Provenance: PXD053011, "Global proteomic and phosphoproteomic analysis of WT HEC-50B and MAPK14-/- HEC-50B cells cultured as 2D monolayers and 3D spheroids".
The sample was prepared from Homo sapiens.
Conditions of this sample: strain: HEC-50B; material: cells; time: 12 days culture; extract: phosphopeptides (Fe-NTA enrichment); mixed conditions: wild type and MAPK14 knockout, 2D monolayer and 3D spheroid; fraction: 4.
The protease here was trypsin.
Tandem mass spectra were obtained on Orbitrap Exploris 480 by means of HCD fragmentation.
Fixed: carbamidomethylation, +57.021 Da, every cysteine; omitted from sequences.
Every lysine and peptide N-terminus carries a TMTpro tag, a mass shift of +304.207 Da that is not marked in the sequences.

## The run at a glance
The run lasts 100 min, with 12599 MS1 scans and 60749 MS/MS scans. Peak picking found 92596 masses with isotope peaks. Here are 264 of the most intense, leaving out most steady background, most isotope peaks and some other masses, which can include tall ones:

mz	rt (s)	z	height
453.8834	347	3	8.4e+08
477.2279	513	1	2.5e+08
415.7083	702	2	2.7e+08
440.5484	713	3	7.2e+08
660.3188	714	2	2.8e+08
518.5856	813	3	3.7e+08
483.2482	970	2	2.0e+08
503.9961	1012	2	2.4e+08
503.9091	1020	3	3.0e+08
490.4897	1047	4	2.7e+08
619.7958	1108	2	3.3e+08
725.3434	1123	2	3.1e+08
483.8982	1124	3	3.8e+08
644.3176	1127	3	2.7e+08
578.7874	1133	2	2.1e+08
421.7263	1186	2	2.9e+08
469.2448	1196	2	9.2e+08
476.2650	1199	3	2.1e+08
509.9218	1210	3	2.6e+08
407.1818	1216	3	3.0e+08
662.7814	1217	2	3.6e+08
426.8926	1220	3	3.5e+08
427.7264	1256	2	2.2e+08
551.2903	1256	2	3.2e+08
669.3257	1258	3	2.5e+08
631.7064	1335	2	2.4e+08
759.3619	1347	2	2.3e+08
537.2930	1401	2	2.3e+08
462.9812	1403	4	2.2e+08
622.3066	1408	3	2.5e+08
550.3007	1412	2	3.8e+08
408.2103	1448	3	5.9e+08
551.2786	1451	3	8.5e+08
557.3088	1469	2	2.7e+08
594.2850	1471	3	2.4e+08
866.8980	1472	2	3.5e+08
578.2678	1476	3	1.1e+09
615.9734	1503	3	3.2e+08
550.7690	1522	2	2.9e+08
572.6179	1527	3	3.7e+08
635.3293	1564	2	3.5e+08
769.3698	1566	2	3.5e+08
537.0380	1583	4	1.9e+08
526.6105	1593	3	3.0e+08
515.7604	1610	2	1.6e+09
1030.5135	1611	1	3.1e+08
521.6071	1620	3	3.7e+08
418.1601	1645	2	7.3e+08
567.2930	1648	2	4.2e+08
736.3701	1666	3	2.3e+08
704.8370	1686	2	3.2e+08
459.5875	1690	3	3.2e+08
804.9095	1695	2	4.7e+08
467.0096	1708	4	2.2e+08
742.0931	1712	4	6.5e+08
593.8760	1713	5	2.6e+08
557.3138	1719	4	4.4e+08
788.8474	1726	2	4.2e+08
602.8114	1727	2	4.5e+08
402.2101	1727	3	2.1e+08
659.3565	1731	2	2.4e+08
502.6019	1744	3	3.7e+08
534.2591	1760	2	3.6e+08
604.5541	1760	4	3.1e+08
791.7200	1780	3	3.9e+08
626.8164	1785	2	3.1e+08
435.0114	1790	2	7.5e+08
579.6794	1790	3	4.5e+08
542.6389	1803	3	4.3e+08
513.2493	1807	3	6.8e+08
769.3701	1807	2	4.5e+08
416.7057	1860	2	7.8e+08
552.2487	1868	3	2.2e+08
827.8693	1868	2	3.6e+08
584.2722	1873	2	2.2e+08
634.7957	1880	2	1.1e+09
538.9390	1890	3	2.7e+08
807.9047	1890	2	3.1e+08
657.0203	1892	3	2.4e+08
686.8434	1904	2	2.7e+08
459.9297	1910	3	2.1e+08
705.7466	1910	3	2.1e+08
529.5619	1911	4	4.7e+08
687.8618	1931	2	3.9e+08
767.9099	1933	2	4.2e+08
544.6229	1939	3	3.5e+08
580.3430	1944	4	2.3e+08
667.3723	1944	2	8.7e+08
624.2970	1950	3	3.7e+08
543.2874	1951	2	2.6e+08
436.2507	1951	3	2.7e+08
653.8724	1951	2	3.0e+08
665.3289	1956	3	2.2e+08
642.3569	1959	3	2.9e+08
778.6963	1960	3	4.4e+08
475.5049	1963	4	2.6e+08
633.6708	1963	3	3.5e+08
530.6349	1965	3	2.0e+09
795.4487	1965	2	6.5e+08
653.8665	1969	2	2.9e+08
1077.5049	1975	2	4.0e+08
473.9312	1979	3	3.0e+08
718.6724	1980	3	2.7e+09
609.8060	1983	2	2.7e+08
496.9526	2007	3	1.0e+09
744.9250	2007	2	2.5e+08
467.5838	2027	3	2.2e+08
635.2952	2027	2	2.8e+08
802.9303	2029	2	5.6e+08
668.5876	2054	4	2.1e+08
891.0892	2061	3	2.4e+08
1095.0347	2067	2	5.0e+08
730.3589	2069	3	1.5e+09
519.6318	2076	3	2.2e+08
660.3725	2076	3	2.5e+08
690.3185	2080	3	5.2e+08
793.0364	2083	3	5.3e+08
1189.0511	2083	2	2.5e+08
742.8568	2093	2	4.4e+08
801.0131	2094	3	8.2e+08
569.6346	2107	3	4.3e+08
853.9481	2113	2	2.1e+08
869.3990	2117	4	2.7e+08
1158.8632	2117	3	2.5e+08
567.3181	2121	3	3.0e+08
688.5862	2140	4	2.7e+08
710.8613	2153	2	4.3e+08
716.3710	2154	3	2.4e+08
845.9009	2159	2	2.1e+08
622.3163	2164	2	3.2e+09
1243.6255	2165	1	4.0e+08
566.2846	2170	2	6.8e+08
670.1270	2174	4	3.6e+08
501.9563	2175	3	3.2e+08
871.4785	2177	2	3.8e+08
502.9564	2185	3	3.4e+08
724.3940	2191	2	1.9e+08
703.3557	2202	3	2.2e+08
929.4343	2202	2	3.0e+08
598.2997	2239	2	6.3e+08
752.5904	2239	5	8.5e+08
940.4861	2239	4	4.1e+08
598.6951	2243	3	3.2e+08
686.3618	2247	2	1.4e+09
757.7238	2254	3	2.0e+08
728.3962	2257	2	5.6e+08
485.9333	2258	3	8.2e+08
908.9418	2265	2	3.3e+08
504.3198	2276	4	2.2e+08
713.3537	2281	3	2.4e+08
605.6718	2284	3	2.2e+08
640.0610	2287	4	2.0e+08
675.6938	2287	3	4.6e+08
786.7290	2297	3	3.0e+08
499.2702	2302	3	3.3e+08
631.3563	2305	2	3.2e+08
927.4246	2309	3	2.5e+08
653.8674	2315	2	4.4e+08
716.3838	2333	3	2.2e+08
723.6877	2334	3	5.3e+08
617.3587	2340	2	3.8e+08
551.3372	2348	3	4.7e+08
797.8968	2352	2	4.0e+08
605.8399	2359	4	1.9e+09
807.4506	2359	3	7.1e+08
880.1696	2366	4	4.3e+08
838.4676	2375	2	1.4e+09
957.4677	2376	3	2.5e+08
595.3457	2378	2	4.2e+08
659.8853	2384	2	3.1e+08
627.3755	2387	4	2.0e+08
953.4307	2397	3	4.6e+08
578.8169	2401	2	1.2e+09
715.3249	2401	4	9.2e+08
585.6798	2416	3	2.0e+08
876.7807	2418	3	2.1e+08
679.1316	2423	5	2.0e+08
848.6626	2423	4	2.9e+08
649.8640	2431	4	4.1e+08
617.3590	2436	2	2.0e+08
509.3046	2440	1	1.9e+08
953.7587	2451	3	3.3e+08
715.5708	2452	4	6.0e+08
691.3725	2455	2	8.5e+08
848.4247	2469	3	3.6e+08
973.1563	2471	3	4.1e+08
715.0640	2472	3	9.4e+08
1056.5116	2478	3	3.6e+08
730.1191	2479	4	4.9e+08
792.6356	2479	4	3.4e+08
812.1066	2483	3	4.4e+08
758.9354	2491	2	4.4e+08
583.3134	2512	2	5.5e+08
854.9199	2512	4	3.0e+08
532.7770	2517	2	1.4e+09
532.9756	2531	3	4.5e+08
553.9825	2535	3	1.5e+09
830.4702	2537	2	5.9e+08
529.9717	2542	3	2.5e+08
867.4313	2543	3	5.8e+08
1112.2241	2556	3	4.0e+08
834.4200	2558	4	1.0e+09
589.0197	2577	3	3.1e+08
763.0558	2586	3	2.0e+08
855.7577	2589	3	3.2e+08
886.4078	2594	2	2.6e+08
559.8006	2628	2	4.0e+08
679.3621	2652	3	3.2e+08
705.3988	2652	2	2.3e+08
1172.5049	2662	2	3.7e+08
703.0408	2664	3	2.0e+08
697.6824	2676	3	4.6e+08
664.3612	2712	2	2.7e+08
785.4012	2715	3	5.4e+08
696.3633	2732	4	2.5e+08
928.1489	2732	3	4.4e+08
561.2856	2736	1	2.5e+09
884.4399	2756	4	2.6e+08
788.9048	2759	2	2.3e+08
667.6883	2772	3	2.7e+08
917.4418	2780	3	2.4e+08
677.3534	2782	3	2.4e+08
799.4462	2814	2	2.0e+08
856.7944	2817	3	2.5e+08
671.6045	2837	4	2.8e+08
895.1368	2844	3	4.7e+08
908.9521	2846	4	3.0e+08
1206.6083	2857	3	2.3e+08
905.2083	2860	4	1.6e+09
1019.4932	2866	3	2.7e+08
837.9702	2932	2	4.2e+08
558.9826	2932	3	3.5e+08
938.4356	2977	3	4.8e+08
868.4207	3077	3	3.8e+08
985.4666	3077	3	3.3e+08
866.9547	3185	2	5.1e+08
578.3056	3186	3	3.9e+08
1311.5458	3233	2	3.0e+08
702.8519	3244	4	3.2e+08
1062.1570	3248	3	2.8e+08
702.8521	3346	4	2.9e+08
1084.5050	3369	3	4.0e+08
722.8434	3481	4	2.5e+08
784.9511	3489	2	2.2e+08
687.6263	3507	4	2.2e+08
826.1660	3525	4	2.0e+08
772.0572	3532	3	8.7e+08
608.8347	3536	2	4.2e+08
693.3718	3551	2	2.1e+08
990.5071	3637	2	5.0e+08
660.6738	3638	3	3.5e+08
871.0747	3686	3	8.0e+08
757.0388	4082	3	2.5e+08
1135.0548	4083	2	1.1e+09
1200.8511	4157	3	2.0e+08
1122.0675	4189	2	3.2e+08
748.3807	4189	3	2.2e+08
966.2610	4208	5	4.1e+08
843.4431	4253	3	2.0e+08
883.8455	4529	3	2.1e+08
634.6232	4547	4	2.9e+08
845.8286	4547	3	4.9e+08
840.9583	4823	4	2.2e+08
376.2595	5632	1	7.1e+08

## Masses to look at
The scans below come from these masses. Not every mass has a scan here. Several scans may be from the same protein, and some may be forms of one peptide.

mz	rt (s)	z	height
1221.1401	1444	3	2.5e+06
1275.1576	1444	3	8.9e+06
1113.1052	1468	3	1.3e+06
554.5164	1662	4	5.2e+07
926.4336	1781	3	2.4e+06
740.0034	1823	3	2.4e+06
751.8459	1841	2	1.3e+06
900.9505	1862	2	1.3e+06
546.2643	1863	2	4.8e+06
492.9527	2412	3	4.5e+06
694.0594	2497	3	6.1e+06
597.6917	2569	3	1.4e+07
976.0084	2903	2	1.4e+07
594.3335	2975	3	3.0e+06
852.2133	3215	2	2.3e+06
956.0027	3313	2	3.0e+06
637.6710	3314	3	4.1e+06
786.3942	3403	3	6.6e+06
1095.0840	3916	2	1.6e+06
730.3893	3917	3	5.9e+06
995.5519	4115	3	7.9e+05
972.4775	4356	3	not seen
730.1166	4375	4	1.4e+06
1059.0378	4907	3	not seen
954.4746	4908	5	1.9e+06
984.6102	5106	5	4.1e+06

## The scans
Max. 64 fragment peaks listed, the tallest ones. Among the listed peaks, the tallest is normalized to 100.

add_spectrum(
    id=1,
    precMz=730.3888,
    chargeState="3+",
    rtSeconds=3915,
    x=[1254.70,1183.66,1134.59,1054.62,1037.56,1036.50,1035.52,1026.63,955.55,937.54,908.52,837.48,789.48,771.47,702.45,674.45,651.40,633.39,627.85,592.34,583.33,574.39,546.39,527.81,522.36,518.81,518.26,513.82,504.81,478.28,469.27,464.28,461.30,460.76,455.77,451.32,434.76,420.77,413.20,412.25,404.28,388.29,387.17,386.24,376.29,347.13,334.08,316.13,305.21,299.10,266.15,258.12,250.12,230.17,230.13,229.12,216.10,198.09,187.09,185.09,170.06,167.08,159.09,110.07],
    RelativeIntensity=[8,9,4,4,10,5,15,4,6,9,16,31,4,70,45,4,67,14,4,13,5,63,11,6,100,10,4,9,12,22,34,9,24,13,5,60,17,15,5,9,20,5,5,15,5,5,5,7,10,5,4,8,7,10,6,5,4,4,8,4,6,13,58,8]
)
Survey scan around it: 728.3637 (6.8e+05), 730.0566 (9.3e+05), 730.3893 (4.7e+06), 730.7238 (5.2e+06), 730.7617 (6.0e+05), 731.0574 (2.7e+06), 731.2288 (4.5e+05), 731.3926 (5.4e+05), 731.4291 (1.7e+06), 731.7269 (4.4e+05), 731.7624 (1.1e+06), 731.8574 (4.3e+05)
ID: VGLQS[+79.9663]PSVEAWEAK, 0.99
Source protein: Cullin-9 (CUL9, Q8IWT3)
Peak assignments: 522.36 y2, 771.47 b5-H3PO4, 651.40 y3, 574.39 b3, 451.32 y1, 159.09 imm W, 702.45 b4, 837.48 y4, 461.30 b2, 404.28 b1, 908.52 y5, 1035.52 b7-H2O, 633.39 y3-H2O, 167.08 internal PS-H2O, 546.39 a3, 1037.56 y6, 305.21 tag ion, 1183.66 b9-H3PO4, 258.12 internal AW, 1254.70 b10-H3PO4, 316.13 internal WE, 230.13 internal AW-CO, 955.55 b7-H3PO4, 376.29 a1, 229.12 internal VE, 413.20 internal PSVE, 387.17 internal EAW, 1036.50 b7-NH3, 185.09 internal PS, 1134.59 b8-H2O, 674.45 a4, 1054.62 b8-H3PO4

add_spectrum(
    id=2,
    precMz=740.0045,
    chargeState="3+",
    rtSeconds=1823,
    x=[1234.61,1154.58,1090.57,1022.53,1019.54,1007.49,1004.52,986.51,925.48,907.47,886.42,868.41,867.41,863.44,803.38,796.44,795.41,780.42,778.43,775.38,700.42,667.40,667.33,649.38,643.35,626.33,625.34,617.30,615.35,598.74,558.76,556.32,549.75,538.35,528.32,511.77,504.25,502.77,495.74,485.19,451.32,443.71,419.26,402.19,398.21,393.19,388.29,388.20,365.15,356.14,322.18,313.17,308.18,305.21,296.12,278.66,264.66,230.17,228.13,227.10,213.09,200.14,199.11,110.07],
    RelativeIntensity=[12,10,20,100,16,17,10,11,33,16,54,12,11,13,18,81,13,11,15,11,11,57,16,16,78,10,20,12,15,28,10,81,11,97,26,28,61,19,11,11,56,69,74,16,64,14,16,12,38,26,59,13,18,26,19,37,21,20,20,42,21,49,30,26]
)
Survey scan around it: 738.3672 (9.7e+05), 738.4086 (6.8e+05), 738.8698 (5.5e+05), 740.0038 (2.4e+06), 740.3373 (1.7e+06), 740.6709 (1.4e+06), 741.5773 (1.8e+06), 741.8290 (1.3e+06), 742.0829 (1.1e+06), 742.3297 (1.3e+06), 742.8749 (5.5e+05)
ID: NHSCT[+79.9663]PDPEEESK, 0.99
Source protein: Cullin-9 (CUL9, Q8IWT3)
Peak assignments: 1022.53 y6, 538.35 y2, 796.44 y4, 556.32 b2, 643.35 b3, 419.26 b1, 443.71 b5-H3PO4^2, 322.18 b3^2, 667.40 y3, 451.32 y1, 886.42 b5-H3PO4, 227.10 internal PE, 278.66 b2^2, 925.48 y5, 199.11 internal PE-CO, 598.74 b7^2, 511.77 y6^2, 110.07 imm H, 528.32 a2, 305.21 tag ion, 356.14 internal PEE, 213.09 internal PD, 625.34 b3-H2O, 502.77 y6-H2O^2, 803.38 b4, 907.47 y5-H2O, 402.19 b4^2, 649.38 y3-H2O, 615.35 a3, 778.43 y4-H2O, 393.19 b4-H2O^2, 313.17 b3-H2O^2, 1234.61 y8, 485.19 internal PEEE, 775.38 a4, 549.75 b7-H3PO4^2, 1004.52 y6-H2O, 626.33 b3-NH3

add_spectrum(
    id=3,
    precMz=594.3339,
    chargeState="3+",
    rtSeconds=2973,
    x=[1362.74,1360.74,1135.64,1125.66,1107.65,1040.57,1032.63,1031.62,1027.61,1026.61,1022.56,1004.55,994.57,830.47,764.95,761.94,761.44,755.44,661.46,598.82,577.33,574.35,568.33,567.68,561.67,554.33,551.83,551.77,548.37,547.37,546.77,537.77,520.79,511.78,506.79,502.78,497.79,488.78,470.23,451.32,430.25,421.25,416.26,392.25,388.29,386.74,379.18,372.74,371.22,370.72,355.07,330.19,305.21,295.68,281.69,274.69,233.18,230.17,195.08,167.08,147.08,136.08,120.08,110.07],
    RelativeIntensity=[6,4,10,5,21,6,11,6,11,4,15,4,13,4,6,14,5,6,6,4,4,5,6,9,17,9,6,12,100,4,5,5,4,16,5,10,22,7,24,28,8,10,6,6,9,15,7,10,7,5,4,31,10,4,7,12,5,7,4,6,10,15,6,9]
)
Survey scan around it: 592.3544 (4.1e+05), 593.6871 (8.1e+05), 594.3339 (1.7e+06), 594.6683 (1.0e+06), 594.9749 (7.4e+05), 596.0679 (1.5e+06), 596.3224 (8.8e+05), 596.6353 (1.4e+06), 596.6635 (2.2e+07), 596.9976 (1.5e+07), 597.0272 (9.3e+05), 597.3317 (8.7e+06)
ID: RES[+79.9663]LSYIPK, 0.99
Source protein: Pleckstrin homology domain-containing family G member 3 (PLEKHG3, A1L390)
Peak assignments: 548.37 y2, 330.19 b3-H3PO4^2, 451.32 y1, 470.23 b5-H2O^2, 561.67 precursor-H3PO4^3, 511.78 b6-H3PO4^2, 386.74 b4-H3PO4^2, 136.08 imm Y, 1022.56 b6-H3PO4, 551.77 b6-H2O^2, 274.69 y2^2, 1135.64 b7-H3PO4, 305.21 tag ion, 430.25 b5-H3PO4^2, 379.18 b3^2, 568.33 b7-H3PO4^2, 661.46 y3, 295.68 b2^2

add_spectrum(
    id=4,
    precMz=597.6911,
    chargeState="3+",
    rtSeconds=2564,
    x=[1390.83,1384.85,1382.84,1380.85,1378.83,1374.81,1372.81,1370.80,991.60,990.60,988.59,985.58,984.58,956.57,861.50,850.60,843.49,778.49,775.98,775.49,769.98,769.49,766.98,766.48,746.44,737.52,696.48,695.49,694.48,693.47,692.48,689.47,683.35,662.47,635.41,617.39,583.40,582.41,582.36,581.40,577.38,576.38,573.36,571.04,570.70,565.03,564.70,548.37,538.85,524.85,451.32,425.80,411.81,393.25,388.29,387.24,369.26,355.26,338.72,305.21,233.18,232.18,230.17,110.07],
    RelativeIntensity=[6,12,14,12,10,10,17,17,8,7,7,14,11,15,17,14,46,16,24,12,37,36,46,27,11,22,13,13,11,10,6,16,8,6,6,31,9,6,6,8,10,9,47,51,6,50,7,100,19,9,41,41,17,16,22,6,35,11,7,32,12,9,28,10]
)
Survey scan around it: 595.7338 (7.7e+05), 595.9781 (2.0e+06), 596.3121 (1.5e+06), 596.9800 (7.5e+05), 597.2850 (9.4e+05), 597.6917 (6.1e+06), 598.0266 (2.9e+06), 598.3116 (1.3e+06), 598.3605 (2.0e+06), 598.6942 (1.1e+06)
ID: KLPES[+79.9663]PK, 0.99
Source protein: Nucleolar transcription factor 1 (UBTF, P17480)
Peak assignments: 548.37 y2, 565.03 precursor-H3PO4^3, 573.36 b5-H3PO4^2, 843.49 y5-H3PO4, 425.80 b2^2, 451.32 y1, 369.26 b1^2, 305.21 tag ion, 617.39 y3-H3PO4, 737.52 b1, 538.85 b4^2, 956.57 y6-H3PO4, 850.60 b2, 746.44 y4-H3PO4

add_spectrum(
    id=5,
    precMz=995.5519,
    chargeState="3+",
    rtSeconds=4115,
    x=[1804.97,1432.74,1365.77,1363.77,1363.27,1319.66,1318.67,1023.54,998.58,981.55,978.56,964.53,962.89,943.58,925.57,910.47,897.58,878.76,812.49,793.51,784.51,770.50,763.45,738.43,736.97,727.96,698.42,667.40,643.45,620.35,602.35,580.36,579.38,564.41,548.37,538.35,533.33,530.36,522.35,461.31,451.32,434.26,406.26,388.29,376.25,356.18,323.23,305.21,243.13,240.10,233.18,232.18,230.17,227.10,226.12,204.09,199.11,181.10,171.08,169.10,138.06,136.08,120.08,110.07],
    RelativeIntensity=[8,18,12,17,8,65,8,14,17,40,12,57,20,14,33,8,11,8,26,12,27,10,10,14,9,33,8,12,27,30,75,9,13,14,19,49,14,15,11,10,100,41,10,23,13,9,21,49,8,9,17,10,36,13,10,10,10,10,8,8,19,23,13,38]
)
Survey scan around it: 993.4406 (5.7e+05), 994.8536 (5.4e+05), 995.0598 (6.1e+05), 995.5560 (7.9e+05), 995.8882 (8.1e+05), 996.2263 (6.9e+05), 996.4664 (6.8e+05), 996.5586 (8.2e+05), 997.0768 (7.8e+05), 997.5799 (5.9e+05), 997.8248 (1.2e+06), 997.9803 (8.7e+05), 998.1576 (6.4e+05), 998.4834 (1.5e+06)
ID: EVS[+79.9663]PLLPKLPEEPEAESK, 0.99
Source protein: Zinc finger homeobox protein 3 (ZFHX3, Q15911)
Peak assignments: 451.32 y1, 602.35 b3-H3PO4, 1319.66 y9, 964.53 y6, 305.21 tag ion, 538.35 y2, 434.26 b1, 981.55 y12^2, 925.57 b6-H3PO4, 727.96 b8-H3PO4^2, 643.45 internal LPK, 784.51 b9-H3PO4^2, 812.49 b5-H3PO4, 962.89 precursor-H3PO4^3, 1432.74 y10, 998.58 internal PKLPEE, 530.36 internal PK, 533.33 b2, 738.43 y4, 1023.54 b6, 227.10 internal PE, 667.40 y3, 199.11 internal PE-CO, 406.26 a1, 910.47 b5

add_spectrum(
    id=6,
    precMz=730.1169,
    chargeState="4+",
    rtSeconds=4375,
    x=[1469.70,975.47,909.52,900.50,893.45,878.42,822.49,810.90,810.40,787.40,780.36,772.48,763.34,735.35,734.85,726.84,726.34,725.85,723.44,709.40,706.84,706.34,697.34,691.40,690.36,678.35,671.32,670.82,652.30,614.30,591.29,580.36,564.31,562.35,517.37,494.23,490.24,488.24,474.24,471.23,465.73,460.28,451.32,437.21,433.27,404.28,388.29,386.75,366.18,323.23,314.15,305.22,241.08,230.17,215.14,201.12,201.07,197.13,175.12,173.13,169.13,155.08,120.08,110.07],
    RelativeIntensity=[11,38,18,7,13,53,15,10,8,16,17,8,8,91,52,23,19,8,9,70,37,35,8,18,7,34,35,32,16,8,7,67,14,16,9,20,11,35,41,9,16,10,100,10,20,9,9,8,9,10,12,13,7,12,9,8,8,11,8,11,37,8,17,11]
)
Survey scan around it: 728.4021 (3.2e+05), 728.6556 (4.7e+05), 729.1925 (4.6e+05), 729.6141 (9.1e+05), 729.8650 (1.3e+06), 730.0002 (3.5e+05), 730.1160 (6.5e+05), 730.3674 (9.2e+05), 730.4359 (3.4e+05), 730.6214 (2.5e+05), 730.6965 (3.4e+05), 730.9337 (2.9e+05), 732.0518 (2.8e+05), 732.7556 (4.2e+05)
ID: QMNMS[+79.9663]PPPGNAGPVIMSIEEK picked at isotope +2, 0.99
Source protein: Polyadenylate-binding protein 2 (PABPN1, Q86U42) (or a close relative)
Peak assignments: 451.32 y1, 709.40 y3, 580.36 y2, 878.42 b5-H3PO4, 975.47 b6-H3PO4, 678.35 b3, 433.27 b1, 494.23 internal PPGNAG, 909.52 y5, 562.35 y2-H2O, 822.49 y4, 564.31 b2, 305.22 tag ion, 437.21 internal PPGNA, 366.18 internal PPGN

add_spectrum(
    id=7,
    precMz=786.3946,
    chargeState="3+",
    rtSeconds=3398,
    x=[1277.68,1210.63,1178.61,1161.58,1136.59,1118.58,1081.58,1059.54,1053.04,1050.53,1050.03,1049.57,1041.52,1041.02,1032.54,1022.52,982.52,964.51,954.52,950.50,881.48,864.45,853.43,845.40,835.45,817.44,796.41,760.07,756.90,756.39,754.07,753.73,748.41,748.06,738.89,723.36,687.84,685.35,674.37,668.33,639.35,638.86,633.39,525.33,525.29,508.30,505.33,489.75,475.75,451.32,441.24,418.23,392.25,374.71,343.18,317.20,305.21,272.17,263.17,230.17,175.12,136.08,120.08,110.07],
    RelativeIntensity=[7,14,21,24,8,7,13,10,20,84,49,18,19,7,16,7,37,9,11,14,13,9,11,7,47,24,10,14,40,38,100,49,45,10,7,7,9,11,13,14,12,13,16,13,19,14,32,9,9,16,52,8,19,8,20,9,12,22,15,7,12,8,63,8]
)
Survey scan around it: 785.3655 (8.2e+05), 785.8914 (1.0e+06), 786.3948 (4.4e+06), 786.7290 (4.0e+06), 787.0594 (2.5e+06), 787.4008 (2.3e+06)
ID: SIQDSFVEVS[+79.9663]PVCPRPR, 0.99
Source protein: Semaphorin-4B (SEMA4B, Q9NPR2)
Peak assignments: 754.07 precursor-H3PO4^3 iso1, 120.08 imm F, 441.24 y7^2, 753.73 precursor-H3PO4^3, 835.45 b5, 748.41 b4, 756.90 y13-H3PO4^2 iso1, 756.39 y13-H3PO4^2, 982.52 b6, 505.33 b2, 817.44 b5-H2O, 272.17 y2, 1178.61 y10-H3PO4, 343.18 y5^2, 392.25 b1, 525.29 y9-H3PO4^2, 1049.57 y9-H3PO4, 633.39 b3, 263.17 y4^2, 668.33 y5-NH3, 950.50 y8-H3PO4, 508.30 y4-NH3, 1210.63 b8, 881.48 y7, 1081.58 b7, 525.33 y4, 639.35 y11-H3PO4^2, 175.12 y1, 305.21 tag ion, 954.52 a6, 685.35 y5, 475.75 y8-H3PO4^2, 964.51 b6-H2O, 864.45 y7-NH3, 1277.68 y11-H3PO4

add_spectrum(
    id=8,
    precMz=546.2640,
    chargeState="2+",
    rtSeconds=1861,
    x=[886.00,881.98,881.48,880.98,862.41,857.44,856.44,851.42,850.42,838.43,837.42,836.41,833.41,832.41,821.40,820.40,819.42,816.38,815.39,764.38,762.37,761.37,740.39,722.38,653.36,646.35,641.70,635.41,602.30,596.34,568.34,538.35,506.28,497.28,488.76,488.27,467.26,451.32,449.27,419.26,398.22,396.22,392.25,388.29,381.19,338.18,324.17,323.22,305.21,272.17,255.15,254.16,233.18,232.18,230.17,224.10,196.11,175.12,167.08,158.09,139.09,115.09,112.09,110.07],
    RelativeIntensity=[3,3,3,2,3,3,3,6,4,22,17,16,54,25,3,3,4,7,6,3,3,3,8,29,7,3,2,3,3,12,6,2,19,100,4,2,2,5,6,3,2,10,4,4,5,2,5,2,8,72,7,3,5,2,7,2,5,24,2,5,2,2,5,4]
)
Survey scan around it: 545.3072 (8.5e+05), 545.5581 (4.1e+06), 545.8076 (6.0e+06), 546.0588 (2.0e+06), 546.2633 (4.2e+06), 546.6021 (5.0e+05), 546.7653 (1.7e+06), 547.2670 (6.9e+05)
ID: SGFGS[+79.9663]PR, 0.99
Source protein: Pleckstrin homology domain-containing family G member 3 (PLEKHG3, A1L390)
Peak assignments: 497.28 precursor-H3PO4^2, 272.17 y2, 722.38 b5-H3PO4, 175.12 y1, 596.34 b3, 305.21 tag ion, 255.15 y2-NH3, 653.36 b4, 568.34 a3, 449.27 b2, 112.09 imm R-NH3, 158.09 y1-NH3, 392.25 b1, 254.16 y2-H2O, 602.30 y6-H3PO4, 398.22 y4-H3PO4

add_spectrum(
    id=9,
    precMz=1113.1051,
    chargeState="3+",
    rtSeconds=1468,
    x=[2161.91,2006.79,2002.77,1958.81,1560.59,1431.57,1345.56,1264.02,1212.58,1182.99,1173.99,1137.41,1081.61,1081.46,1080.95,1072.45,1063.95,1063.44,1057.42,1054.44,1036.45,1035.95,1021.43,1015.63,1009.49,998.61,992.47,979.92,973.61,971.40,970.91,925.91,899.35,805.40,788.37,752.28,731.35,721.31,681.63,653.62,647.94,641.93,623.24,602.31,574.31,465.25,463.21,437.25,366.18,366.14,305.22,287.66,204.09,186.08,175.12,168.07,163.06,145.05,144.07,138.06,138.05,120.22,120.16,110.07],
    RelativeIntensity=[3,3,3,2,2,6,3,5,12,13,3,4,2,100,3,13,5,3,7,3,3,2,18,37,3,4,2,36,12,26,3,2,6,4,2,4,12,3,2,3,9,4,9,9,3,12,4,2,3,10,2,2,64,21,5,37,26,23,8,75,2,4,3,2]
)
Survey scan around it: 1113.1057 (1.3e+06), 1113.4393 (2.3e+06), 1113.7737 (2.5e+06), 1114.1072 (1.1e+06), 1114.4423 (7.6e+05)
ID: CHEGN[+1378.4757]GTFECGACR, 0.90
Source protein: Integrin beta-1 (ITGB1, P05556)
Peak assignments: 1081.46 Y1^2, 138.06 ox HexNAc fragment, 204.09 ox HexNAc, 168.07 ox HexNAc-2H2O, 979.92 Y0^2, 186.08 ox HexNAc-H2O, 1182.99 Y2^2, 465.25 b1, 731.35 b3, 366.14 ox HexHexNAc, 602.31 b2, 623.24 y5, 144.07 ox HexNAc fragment, 1057.42 y9, 899.35 y7, 175.12 y1, 1264.02 Y3^2, 752.28 y6, 463.21 y4, 2161.91 Y1, 653.62 Y0^3, 366.18 b3^2, 721.31 Y1^3, 574.31 a2, 788.37 b4, 1958.81 Y0, 437.25 a1, 110.07 imm H, 305.22 tag ion

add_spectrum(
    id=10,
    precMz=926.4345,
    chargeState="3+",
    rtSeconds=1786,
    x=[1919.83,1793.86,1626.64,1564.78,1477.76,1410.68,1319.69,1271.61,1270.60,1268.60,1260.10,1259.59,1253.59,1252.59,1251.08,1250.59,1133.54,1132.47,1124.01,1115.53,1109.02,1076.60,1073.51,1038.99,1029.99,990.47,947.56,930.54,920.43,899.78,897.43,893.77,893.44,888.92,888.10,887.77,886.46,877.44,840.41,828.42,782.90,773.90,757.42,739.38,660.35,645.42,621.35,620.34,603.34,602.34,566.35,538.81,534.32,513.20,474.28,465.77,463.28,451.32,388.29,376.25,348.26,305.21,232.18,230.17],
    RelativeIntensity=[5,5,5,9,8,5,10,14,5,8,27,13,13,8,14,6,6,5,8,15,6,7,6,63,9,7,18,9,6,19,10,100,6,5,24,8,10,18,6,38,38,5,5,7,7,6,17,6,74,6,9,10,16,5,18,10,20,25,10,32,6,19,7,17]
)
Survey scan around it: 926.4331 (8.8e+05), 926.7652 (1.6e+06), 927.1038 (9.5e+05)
ID: ASAS[+79.9663]PGENDSGTGGEEPQRDK, 0.99
Source protein: Zinc finger homeobox protein 3 (ZFHX3, Q15911)
Peak assignments: 893.77 precursor-H3PO4^3, 603.34 b4-H3PO4, 1038.99 y17^2, 782.90 y12^2, 376.25 b1, 451.32 y1, 463.28 b2, 305.21 tag ion, 947.56 y5, 474.28 y5^2, 534.32 b3, 1115.53 b9-H3PO4, 1259.59 b11-H3PO4, 1319.69 y9, 886.46 b7-H3PO4, 538.81 y6^2, 465.77 y5-NH3^2, 897.43 y14^2, 930.54 y5-NH3, 1564.78 y12, 1029.99 y17-H2O^2, 566.35 y2, 1477.76 y11, 739.38 y11^2, 660.35 y9^2, 990.47 y16^2, 1076.60 y6, 1109.02 y19-H3PO4^2, 348.26 a1, 920.43 precursor-H2O^3, 1073.51 y18-H3PO4^2, 840.41 y13^2, 1793.86 y14, 757.42 b6-H3PO4, 513.20 internal PGEND, 773.90 y12-H2O^2, 888.92 y14-NH3^2

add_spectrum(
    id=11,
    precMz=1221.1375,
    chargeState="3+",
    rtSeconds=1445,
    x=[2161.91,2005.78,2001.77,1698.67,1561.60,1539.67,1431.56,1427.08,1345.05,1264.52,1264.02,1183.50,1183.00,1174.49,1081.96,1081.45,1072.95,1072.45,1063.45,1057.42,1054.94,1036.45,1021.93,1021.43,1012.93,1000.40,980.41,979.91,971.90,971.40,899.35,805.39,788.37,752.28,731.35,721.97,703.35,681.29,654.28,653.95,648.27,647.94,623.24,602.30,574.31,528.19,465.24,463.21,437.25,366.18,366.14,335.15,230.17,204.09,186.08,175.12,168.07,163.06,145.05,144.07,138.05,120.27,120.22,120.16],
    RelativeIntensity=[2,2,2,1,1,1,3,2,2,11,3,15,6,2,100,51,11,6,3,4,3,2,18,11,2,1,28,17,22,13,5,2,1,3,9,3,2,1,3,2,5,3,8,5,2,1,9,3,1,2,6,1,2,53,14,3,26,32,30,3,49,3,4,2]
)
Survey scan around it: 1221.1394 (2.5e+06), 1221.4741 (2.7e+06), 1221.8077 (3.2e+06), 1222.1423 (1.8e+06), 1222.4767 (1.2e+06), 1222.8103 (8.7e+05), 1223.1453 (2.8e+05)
ID: CHEGN[+1702.5813]GTFECGACR, 0.90
Source protein: Integrin beta-1 (ITGB1, P05556)
Peak assignments: 1081.96 Y1^2 iso1, 204.09 ox HexNAc, 1081.45 Y1^2, 138.05 ox HexNAc fragment, 980.41 Y0^2 iso1, 168.07 ox HexNAc-2H2O, 979.91 Y0^2, 1183.50 Y2^2 iso1, 186.08 ox HexNAc-H2O, 465.24 b1, 731.35 b3, 623.24 y5, 366.14 ox HexHexNAc, 1183.00 Y2^2, 602.30 b2, 899.35 y7, 1057.42 y9, 1264.02 Y3^2, 752.28 y6, 144.07 ox HexNAc fragment, 175.12 y1, 463.21 y4, 2161.91 Y1, 574.31 a2, 1345.05 Y4^2, 366.18 b3^2, 703.35 a3, 528.19 ox Hex2HexNAc, 1000.40 y8, 335.15 y2, 437.25 a1, 788.37 b4

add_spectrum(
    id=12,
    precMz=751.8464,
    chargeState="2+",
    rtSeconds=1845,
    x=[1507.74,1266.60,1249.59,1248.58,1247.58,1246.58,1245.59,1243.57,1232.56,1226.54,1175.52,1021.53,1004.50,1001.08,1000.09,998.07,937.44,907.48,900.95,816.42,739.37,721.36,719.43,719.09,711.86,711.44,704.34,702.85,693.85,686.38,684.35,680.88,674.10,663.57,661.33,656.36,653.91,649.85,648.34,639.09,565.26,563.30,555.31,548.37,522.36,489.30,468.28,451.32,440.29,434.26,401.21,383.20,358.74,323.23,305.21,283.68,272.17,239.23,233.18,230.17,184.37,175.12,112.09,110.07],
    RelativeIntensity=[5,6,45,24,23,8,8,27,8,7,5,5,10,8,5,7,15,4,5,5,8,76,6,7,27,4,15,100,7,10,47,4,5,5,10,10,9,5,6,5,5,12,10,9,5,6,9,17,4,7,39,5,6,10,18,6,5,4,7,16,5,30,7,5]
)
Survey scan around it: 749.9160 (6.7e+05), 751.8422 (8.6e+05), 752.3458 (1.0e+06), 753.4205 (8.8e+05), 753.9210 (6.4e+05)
ID: YSEPPGS[+79.9663]PER, 0.98
Source protein: Cullin-9 (CUL9, Q8IWT3)
Peak assignments: 702.85 precursor-H3PO4^2, 721.36 y7-H3PO4, 684.35 b3, 401.21 y3, 175.12 y1, 305.21 tag ion, 937.44 y9-H3PO4, 555.31 b2, 656.36 a3, 1004.50 b7-H3PO4, 468.28 b1, 112.09 imm R-NH3, 383.20 y3-H2O, 440.29 a1

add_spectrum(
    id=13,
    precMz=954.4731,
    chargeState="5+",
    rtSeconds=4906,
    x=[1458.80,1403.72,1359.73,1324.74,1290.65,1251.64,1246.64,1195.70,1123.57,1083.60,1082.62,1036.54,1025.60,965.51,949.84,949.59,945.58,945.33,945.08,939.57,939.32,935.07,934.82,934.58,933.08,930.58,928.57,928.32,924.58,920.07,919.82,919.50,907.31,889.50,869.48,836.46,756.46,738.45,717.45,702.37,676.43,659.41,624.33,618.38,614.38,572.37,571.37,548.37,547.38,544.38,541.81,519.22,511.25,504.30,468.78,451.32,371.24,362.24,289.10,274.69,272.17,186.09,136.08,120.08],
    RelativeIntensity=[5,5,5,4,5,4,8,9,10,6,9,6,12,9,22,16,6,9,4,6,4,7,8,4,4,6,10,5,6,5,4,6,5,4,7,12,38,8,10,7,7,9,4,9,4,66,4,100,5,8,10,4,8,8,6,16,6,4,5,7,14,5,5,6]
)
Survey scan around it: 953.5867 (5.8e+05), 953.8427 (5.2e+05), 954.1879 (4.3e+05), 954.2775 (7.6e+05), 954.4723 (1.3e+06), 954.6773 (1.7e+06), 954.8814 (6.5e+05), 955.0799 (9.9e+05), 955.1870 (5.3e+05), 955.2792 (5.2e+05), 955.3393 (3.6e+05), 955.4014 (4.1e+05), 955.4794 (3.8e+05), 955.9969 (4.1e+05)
ID: GPLPSPTAGLEESSGQGPSS[+79.9663]PVALLGQVQDFQQSAECQPK picked at isotope +1, 0.45 or GPLPSPTAGLEESSGQGPS[+79.9663]SPVALLGQVQDFQQSAECQPK picked at isotope +1, 0.10 or GPLPSPTAGLEES[+79.9663]SGQGPSSPVALLGQVQDFQQSAECQPK picked at isotope +1, 0.10 or GPLPSPTAGLEESS[+79.9663]GQGPSSPVALLGQVQDFQQSAECQPK picked at isotope +1, 0.10 or something unlisted, 0.25
Source protein: Pleckstrin homology domain-containing family G member 3 (PLEKHG3, A1L390), if the peptide is right
Peak assignments (top candidate): 548.37 y2, 572.37 b3, 756.46 b5, 451.32 y1, 836.46 y4, 1025.60 b8, 1123.57 y7, 1082.62 b9, 1195.70 b10, 965.51 y5, 659.41 y3-NH3, 511.25 internal PSPTAG, 738.45 b5-H2O, 544.38 a3, 676.43 y3, 274.69 y2^2, 1036.54 y6, 120.08 imm F, 289.10 internal CQ, 186.09 internal GQ, 362.24 b1, 1324.74 b11, 1251.64 y8, 519.22 internal QDFQ

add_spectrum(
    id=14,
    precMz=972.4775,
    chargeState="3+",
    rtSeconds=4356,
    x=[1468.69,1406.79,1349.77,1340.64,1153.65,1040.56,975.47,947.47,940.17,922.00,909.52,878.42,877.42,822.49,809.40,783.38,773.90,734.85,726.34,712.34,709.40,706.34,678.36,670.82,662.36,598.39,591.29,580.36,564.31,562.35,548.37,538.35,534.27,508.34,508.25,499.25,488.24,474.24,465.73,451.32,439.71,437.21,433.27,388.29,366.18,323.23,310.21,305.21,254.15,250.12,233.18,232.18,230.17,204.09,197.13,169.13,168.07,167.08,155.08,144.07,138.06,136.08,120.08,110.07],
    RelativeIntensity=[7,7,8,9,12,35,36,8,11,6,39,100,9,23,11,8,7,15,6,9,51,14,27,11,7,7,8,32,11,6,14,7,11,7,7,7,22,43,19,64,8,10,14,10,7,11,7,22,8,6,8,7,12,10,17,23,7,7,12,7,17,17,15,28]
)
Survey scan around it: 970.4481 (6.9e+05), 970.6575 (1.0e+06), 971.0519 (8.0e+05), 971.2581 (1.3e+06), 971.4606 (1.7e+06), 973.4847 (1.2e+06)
ID: QMNMS[+79.9663]PPPGNAGPVIMSIEEK, 0.90
Source protein: Polyadenylate-binding protein 2 (PABPN1, Q86U42) (or a close relative)
Peak assignments: 878.42 b5-H3PO4, 451.32 y1, 709.40 y3, 909.52 y5, 975.47 b6-H3PO4, 1040.56 y6, 580.36 y2, 678.36 b3, 169.13 internal PV-CO, 822.49 y4, 305.21 tag ion, 197.13 internal PV, 433.27 b1, 155.08 internal PG, 1153.65 y7, 809.40 b4, 534.27 internal PPPGNA, 564.31 b2, 437.21 internal PPGNA, 1340.64 b10-H3PO4, 1349.77 y9, 254.15 internal GPV, 310.21 internal PVI, 366.18 internal PPGN, 1468.69 b12-H3PO4, 1406.79 y10, 922.00 y15^2, 562.35 y2-H2O

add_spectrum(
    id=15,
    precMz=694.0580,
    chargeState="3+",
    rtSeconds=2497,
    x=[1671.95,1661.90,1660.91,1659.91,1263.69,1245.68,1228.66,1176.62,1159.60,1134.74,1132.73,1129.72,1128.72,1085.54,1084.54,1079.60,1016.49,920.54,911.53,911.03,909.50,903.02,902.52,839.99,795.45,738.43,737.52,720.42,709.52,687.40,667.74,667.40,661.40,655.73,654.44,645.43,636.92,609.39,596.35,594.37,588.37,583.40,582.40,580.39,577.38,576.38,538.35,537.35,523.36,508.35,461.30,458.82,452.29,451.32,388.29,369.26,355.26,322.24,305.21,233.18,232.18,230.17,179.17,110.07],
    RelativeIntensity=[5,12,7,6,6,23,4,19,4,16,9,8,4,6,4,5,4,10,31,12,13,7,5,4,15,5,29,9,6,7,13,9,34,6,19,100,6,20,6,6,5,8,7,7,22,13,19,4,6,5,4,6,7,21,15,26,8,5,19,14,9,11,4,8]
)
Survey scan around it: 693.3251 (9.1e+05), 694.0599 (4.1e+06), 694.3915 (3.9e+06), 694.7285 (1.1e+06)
ID: KPS[+79.9663]GLNGEASK, 0.99
Source protein: CD44 antigen (CD44, P16070)
Peak assignments: 661.40 precursor-H3PO4^3, 737.52 b1, 369.26 b1^2, 1245.68 y10-H3PO4, 451.32 y1, 609.39 y3, 538.35 y2, 305.21 tag ion, 795.45 y5, 909.50 y6, 720.42 y4-H2O, 687.40 b8-H3PO4^2, 452.29 b3-H3PO4^2, 594.37 b6-H3PO4^2, 709.52 a1, 1079.60 y8, 738.43 y4, 537.35 b5-H3PO4^2

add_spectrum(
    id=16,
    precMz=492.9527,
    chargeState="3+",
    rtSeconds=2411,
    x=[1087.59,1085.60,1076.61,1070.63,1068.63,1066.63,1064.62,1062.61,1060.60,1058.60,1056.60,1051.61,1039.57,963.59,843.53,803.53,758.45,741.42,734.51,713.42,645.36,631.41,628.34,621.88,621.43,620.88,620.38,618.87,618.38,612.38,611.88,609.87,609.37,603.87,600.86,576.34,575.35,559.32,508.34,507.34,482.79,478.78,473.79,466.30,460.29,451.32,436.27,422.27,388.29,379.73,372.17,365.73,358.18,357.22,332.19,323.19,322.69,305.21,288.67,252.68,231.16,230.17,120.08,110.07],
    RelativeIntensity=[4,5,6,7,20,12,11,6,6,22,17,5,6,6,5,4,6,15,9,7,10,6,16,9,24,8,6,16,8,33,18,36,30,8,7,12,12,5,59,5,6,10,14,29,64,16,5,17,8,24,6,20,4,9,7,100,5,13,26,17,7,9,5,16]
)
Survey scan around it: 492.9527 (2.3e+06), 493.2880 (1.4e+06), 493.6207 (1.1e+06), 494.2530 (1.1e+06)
ID: RDS[+79.9663]IIGK, 0.99
Source protein: Ras GTPase-activating protein 3 (RASA3, Q14644)
Peak assignments: 323.19 b3-H3PO4^2, 460.29 precursor-H3PO4^3, 508.34 y2, 288.67 b2^2, 621.43 y3, 379.73 b4-H3PO4^2, 451.32 y1, 305.21 tag ion, 576.34 b2, 645.36 b3-H3PO4, 734.51 y4, 231.16 b1^2, 372.17 b3^2, 758.45 b4-H3PO4, 559.32 b2-NH3, 436.27 b5-H3PO4^2, 803.53 y5-H3PO4

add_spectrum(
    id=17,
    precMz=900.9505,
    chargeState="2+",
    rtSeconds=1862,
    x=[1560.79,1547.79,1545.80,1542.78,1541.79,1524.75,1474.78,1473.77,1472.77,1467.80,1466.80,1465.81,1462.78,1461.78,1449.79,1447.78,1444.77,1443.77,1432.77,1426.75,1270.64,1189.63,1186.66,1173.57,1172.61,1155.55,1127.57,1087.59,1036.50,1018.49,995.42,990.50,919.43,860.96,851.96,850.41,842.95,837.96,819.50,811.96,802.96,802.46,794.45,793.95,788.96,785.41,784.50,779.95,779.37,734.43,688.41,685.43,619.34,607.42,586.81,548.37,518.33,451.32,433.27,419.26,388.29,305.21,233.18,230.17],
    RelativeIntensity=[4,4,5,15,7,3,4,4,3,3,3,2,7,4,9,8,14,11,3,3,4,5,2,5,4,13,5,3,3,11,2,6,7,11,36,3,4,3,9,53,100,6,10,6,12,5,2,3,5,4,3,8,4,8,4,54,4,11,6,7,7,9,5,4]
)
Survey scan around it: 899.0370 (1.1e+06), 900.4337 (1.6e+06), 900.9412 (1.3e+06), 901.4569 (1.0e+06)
ID: QGECAS[+79.9663]VHPK, 0.99
Source protein: Semaphorin-4B (SEMA4B, Q9NPR2)
Peak assignments: 548.37 y2, 851.96 precursor-H3PO4^2, 1155.55 b8-H3PO4, 1018.49 b7-H3PO4, 451.32 y1, 305.21 tag ion, 685.43 y3, 919.43 b6-H3PO4, 433.27 b1, 779.37 b4, 619.34 b3, 850.41 b5, 784.50 y4

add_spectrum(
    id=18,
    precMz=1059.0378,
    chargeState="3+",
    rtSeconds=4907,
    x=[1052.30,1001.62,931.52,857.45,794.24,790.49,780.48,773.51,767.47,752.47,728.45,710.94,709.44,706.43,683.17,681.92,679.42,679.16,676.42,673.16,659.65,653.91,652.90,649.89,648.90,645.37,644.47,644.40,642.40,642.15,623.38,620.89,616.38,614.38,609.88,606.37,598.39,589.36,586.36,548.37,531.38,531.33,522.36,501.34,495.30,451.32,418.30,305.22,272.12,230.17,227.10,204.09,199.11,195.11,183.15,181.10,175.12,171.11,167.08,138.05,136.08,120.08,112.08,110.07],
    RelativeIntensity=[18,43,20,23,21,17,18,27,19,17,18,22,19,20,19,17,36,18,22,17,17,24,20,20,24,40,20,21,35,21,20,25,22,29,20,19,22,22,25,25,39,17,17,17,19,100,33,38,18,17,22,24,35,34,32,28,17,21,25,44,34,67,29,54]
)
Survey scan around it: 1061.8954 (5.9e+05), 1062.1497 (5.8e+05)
ID: no reliable match

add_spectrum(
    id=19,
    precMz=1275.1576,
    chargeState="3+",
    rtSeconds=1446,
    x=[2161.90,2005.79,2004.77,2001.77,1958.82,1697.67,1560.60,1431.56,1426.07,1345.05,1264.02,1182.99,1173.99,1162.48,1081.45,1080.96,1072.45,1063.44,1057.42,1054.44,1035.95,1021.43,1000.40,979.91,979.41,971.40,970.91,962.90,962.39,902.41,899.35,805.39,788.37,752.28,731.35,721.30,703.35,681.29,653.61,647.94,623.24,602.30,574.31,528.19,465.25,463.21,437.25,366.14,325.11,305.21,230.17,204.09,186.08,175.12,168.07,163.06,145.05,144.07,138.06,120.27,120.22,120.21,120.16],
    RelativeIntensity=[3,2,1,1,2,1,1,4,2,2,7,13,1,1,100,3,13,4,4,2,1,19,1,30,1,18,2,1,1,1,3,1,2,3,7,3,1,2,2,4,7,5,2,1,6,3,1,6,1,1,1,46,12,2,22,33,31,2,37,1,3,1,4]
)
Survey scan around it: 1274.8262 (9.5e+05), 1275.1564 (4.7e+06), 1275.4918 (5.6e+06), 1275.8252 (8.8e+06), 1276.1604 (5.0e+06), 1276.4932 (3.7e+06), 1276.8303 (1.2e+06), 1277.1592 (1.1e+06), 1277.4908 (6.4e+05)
ID: CHEGN[+1864.6342]GTFECGACR, 0.90
Source protein: Integrin beta-1 (ITGB1, P05556)
Peak assignments: 1081.45 Y1^2, 204.09 ox HexNAc, 138.06 ox HexNAc fragment, 979.91 Y0^2, 168.07 ox HexNAc-2H2O, 1182.99 Y2^2, 186.08 ox HexNAc-H2O, 1264.02 Y3^2, 623.24 y5, 731.35 b3, 465.25 b1, 366.14 ox HexHexNAc, 602.30 b2, 1057.42 y9, 899.35 y7, 463.21 y4, 721.30 Y1^3, 2161.90 Y1, 752.28 y6, 1345.05 Y4^2, 144.07 ox HexNAc fragment, 175.12 y1, 574.31 a2, 653.61 Y0^3, 1426.07 Y5^2, 788.37 b4, 1958.82 Y0, 902.41 b5, 1000.40 y8, 305.21 tag ion, 437.25 a1, 528.19 ox Hex2HexNAc, 703.35 a3

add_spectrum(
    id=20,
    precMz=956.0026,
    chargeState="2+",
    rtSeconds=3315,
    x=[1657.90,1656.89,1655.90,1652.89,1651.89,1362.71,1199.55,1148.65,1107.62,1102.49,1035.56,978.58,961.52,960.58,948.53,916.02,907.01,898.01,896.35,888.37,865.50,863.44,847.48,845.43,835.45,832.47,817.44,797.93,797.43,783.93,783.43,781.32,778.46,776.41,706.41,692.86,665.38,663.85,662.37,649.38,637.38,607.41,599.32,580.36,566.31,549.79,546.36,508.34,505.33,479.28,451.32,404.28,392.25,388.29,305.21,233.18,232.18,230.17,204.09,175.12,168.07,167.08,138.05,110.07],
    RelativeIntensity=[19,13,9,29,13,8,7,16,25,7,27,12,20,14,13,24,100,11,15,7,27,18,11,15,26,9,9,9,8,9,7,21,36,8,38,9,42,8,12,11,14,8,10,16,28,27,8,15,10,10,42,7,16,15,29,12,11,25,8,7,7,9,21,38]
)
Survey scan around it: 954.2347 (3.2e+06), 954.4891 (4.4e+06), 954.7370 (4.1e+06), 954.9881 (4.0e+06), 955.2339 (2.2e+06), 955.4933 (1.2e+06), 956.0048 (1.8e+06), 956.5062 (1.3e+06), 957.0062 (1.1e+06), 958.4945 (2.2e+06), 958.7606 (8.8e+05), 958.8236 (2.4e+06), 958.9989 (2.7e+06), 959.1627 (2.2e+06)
ID: SSSVLSLEGS[+79.9663]EK, 0.99
Source protein: Pleckstrin homology domain-containing family G member 3 (PLEKHG3, A1L390)
Peak assignments: 907.01 precursor-H3PO4^2, 451.32 y1, 665.38 b4, 706.41 y4-H3PO4, 778.46 b5, 305.21 tag ion, 566.31 b3, 865.50 b6, 1035.56 y7-H3PO4, 835.45 y5-H3PO4, 1107.62 b8, 392.25 b1, 580.36 y2, 1148.65 y8-H3PO4, 637.38 a4, 960.58 b7-H2O, 948.53 y6-H3PO4, 978.58 b7, 649.38 y3-H3PO4, 847.48 b6-H2O, 479.28 b2, 1362.71 b11-H3PO4

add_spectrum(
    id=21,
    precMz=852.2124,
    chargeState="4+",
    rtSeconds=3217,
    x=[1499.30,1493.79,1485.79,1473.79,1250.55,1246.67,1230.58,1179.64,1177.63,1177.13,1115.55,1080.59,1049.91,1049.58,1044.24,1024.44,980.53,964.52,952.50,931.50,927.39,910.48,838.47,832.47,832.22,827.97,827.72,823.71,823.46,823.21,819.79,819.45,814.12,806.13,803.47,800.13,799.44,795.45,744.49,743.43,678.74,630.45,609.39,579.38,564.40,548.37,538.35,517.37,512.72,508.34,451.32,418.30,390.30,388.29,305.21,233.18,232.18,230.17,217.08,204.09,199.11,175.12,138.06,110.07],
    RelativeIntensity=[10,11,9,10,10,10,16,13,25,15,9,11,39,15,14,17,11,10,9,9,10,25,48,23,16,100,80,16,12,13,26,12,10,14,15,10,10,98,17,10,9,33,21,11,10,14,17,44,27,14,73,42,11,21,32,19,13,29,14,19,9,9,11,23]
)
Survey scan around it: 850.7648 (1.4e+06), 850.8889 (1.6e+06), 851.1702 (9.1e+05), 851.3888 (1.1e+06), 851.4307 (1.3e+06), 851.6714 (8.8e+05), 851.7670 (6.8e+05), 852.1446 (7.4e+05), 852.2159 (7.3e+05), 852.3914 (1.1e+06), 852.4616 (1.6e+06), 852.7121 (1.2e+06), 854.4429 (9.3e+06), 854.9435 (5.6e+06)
Compared with scan 15, this peptide measures about 1325.67 Da heavier. Shared peaks include scan 15's y1, y2, y3 and y5.
ID: LVINSGNGAVEDRKPS[+79.9663]GLN[+0.9840]GEASK, 0.90
Source protein: CD44 antigen (CD44, P16070)
Peak assignments: 827.97 precursor-H3PO4^4 iso1, 795.45 y5, 827.72 precursor-H3PO4^4, 451.32 y1, 517.37 b2, 418.30 b1, 630.45 b3, 305.21 tag ion, 910.48 y6, 609.39 y3, 744.49 b4, 538.35 y2, 1080.59 y8, 390.30 a1, 1246.67 y10-H3PO4, 1473.79 b12

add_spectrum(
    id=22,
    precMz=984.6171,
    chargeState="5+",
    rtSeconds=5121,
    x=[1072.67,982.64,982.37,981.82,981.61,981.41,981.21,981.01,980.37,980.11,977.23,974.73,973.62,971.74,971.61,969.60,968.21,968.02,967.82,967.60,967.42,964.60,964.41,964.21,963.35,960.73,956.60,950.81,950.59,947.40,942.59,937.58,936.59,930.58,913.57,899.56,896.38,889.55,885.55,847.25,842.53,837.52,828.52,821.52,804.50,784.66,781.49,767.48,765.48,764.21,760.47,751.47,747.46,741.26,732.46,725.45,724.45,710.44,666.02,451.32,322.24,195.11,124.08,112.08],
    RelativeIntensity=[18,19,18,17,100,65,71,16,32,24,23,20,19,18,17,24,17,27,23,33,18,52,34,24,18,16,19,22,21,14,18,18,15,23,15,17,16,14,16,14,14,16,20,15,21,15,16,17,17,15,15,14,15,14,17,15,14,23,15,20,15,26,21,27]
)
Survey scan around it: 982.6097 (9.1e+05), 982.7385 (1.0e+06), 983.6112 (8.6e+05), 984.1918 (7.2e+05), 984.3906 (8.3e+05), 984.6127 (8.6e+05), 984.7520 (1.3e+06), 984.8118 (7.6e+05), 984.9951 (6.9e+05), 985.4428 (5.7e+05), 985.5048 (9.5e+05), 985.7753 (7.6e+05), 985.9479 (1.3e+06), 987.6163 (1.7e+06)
ID: unassigned

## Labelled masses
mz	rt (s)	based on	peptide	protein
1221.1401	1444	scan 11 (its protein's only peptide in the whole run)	CHEGN[+1702.5813]GTFECGACR	ITGB1 (rests on one peptide)
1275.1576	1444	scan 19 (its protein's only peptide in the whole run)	CHEGN[+1864.6342]GTFECGACR	ITGB1 (rests on one peptide)
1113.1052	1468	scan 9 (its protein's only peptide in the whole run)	CHEGN[+1378.4757]GTFECGACR	ITGB1 (rests on one peptide)
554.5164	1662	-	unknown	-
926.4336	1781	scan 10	ASAS[+79.9663]PGENDSGTGGEEPQRDK	ZFHX3
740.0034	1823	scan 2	NHSCT[+79.9663]PDPEEESK	CUL9
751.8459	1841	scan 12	YSEPPGS[+79.9663]PER	CUL9
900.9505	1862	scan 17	QGECAS[+79.9663]VHPK	SEMA4B
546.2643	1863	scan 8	SGFGS[+79.9663]PR	PLEKHG3
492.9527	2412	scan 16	RDS[+79.9663]IIGK	RASA3
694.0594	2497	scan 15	KPS[+79.9663]GLNGEASK	CD44
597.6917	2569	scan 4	KLPES[+79.9663]PK	UBTF
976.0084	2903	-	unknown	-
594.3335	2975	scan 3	RES[+79.9663]LSYIPK	PLEKHG3
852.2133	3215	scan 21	LVINSGNGAVEDRKPS[+79.9663]GLN[+0.9840]GEASK	CD44
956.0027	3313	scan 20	SSSVLSLEGS[+79.9663]EK	PLEKHG3
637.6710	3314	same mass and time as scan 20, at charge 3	SSSVLSLEGS[+79.9663]EK	PLEKHG3
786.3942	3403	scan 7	SIQDSFVEVS[+79.9663]PVCPRPR	SEMA4B
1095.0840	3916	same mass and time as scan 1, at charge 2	VGLQS[+79.9663]PSVEAWEAK	CUL9
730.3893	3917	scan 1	VGLQS[+79.9663]PSVEAWEAK	CUL9
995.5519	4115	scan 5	EVS[+79.9663]PLLPKLPEEPEAESK	ZFHX3
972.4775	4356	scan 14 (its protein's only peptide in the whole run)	QMNMS[+79.9663]PPPGNAGPVIMSIEEK	PABPN1 (or a close relative) (rests on one peptide)
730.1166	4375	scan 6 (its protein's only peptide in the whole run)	QMNMS[+79.9663]PPPGNAGPVIMSIEEK picked at isotope +2	PABPN1 (or a close relative) (rests on one peptide)
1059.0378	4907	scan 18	unknown	-
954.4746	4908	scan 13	GPLPSPTAGLEESSGQGPSS[+79.9663]PVALLGQVQDFQQSAECQPK picked at isotope +1 (only a guess)	PLEKHG3, if the peptide is right
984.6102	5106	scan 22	unknown	-

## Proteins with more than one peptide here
- Scans 1, 2 and 12: 3 peptides of Cullin-9 (CUL9, Q8IWT3). These scans cover residues 587-599, 924-933 and 2432-2445 of its 2517 residues.
- Scans 3, 8 and 20: 3 peptides of Pleckstrin homology domain-containing family G member 3 (PLEKHG3, A1L390). These scans cover residues 627-633, 638-649 and 739-747 of its 1219 residues. Scan 13 may belong here too.
- Scans 5 and 10: 2 peptides of Zinc finger homeobox protein 3 (ZFHX3, Q15911). These scans cover residues 2622-2642 and 3430-3447 of its 3703 residues.
- Scans 7 and 17: 2 peptides of Semaphorin-4B (SEMA4B, Q9NPR2). These scans cover residues 750-759 and 809-825 of its 837 residues.
- Scans 15 and 21: 2 peptides of CD44 antigen (CD44, P16070). These scans cover residues 682-705 of its 742 residues.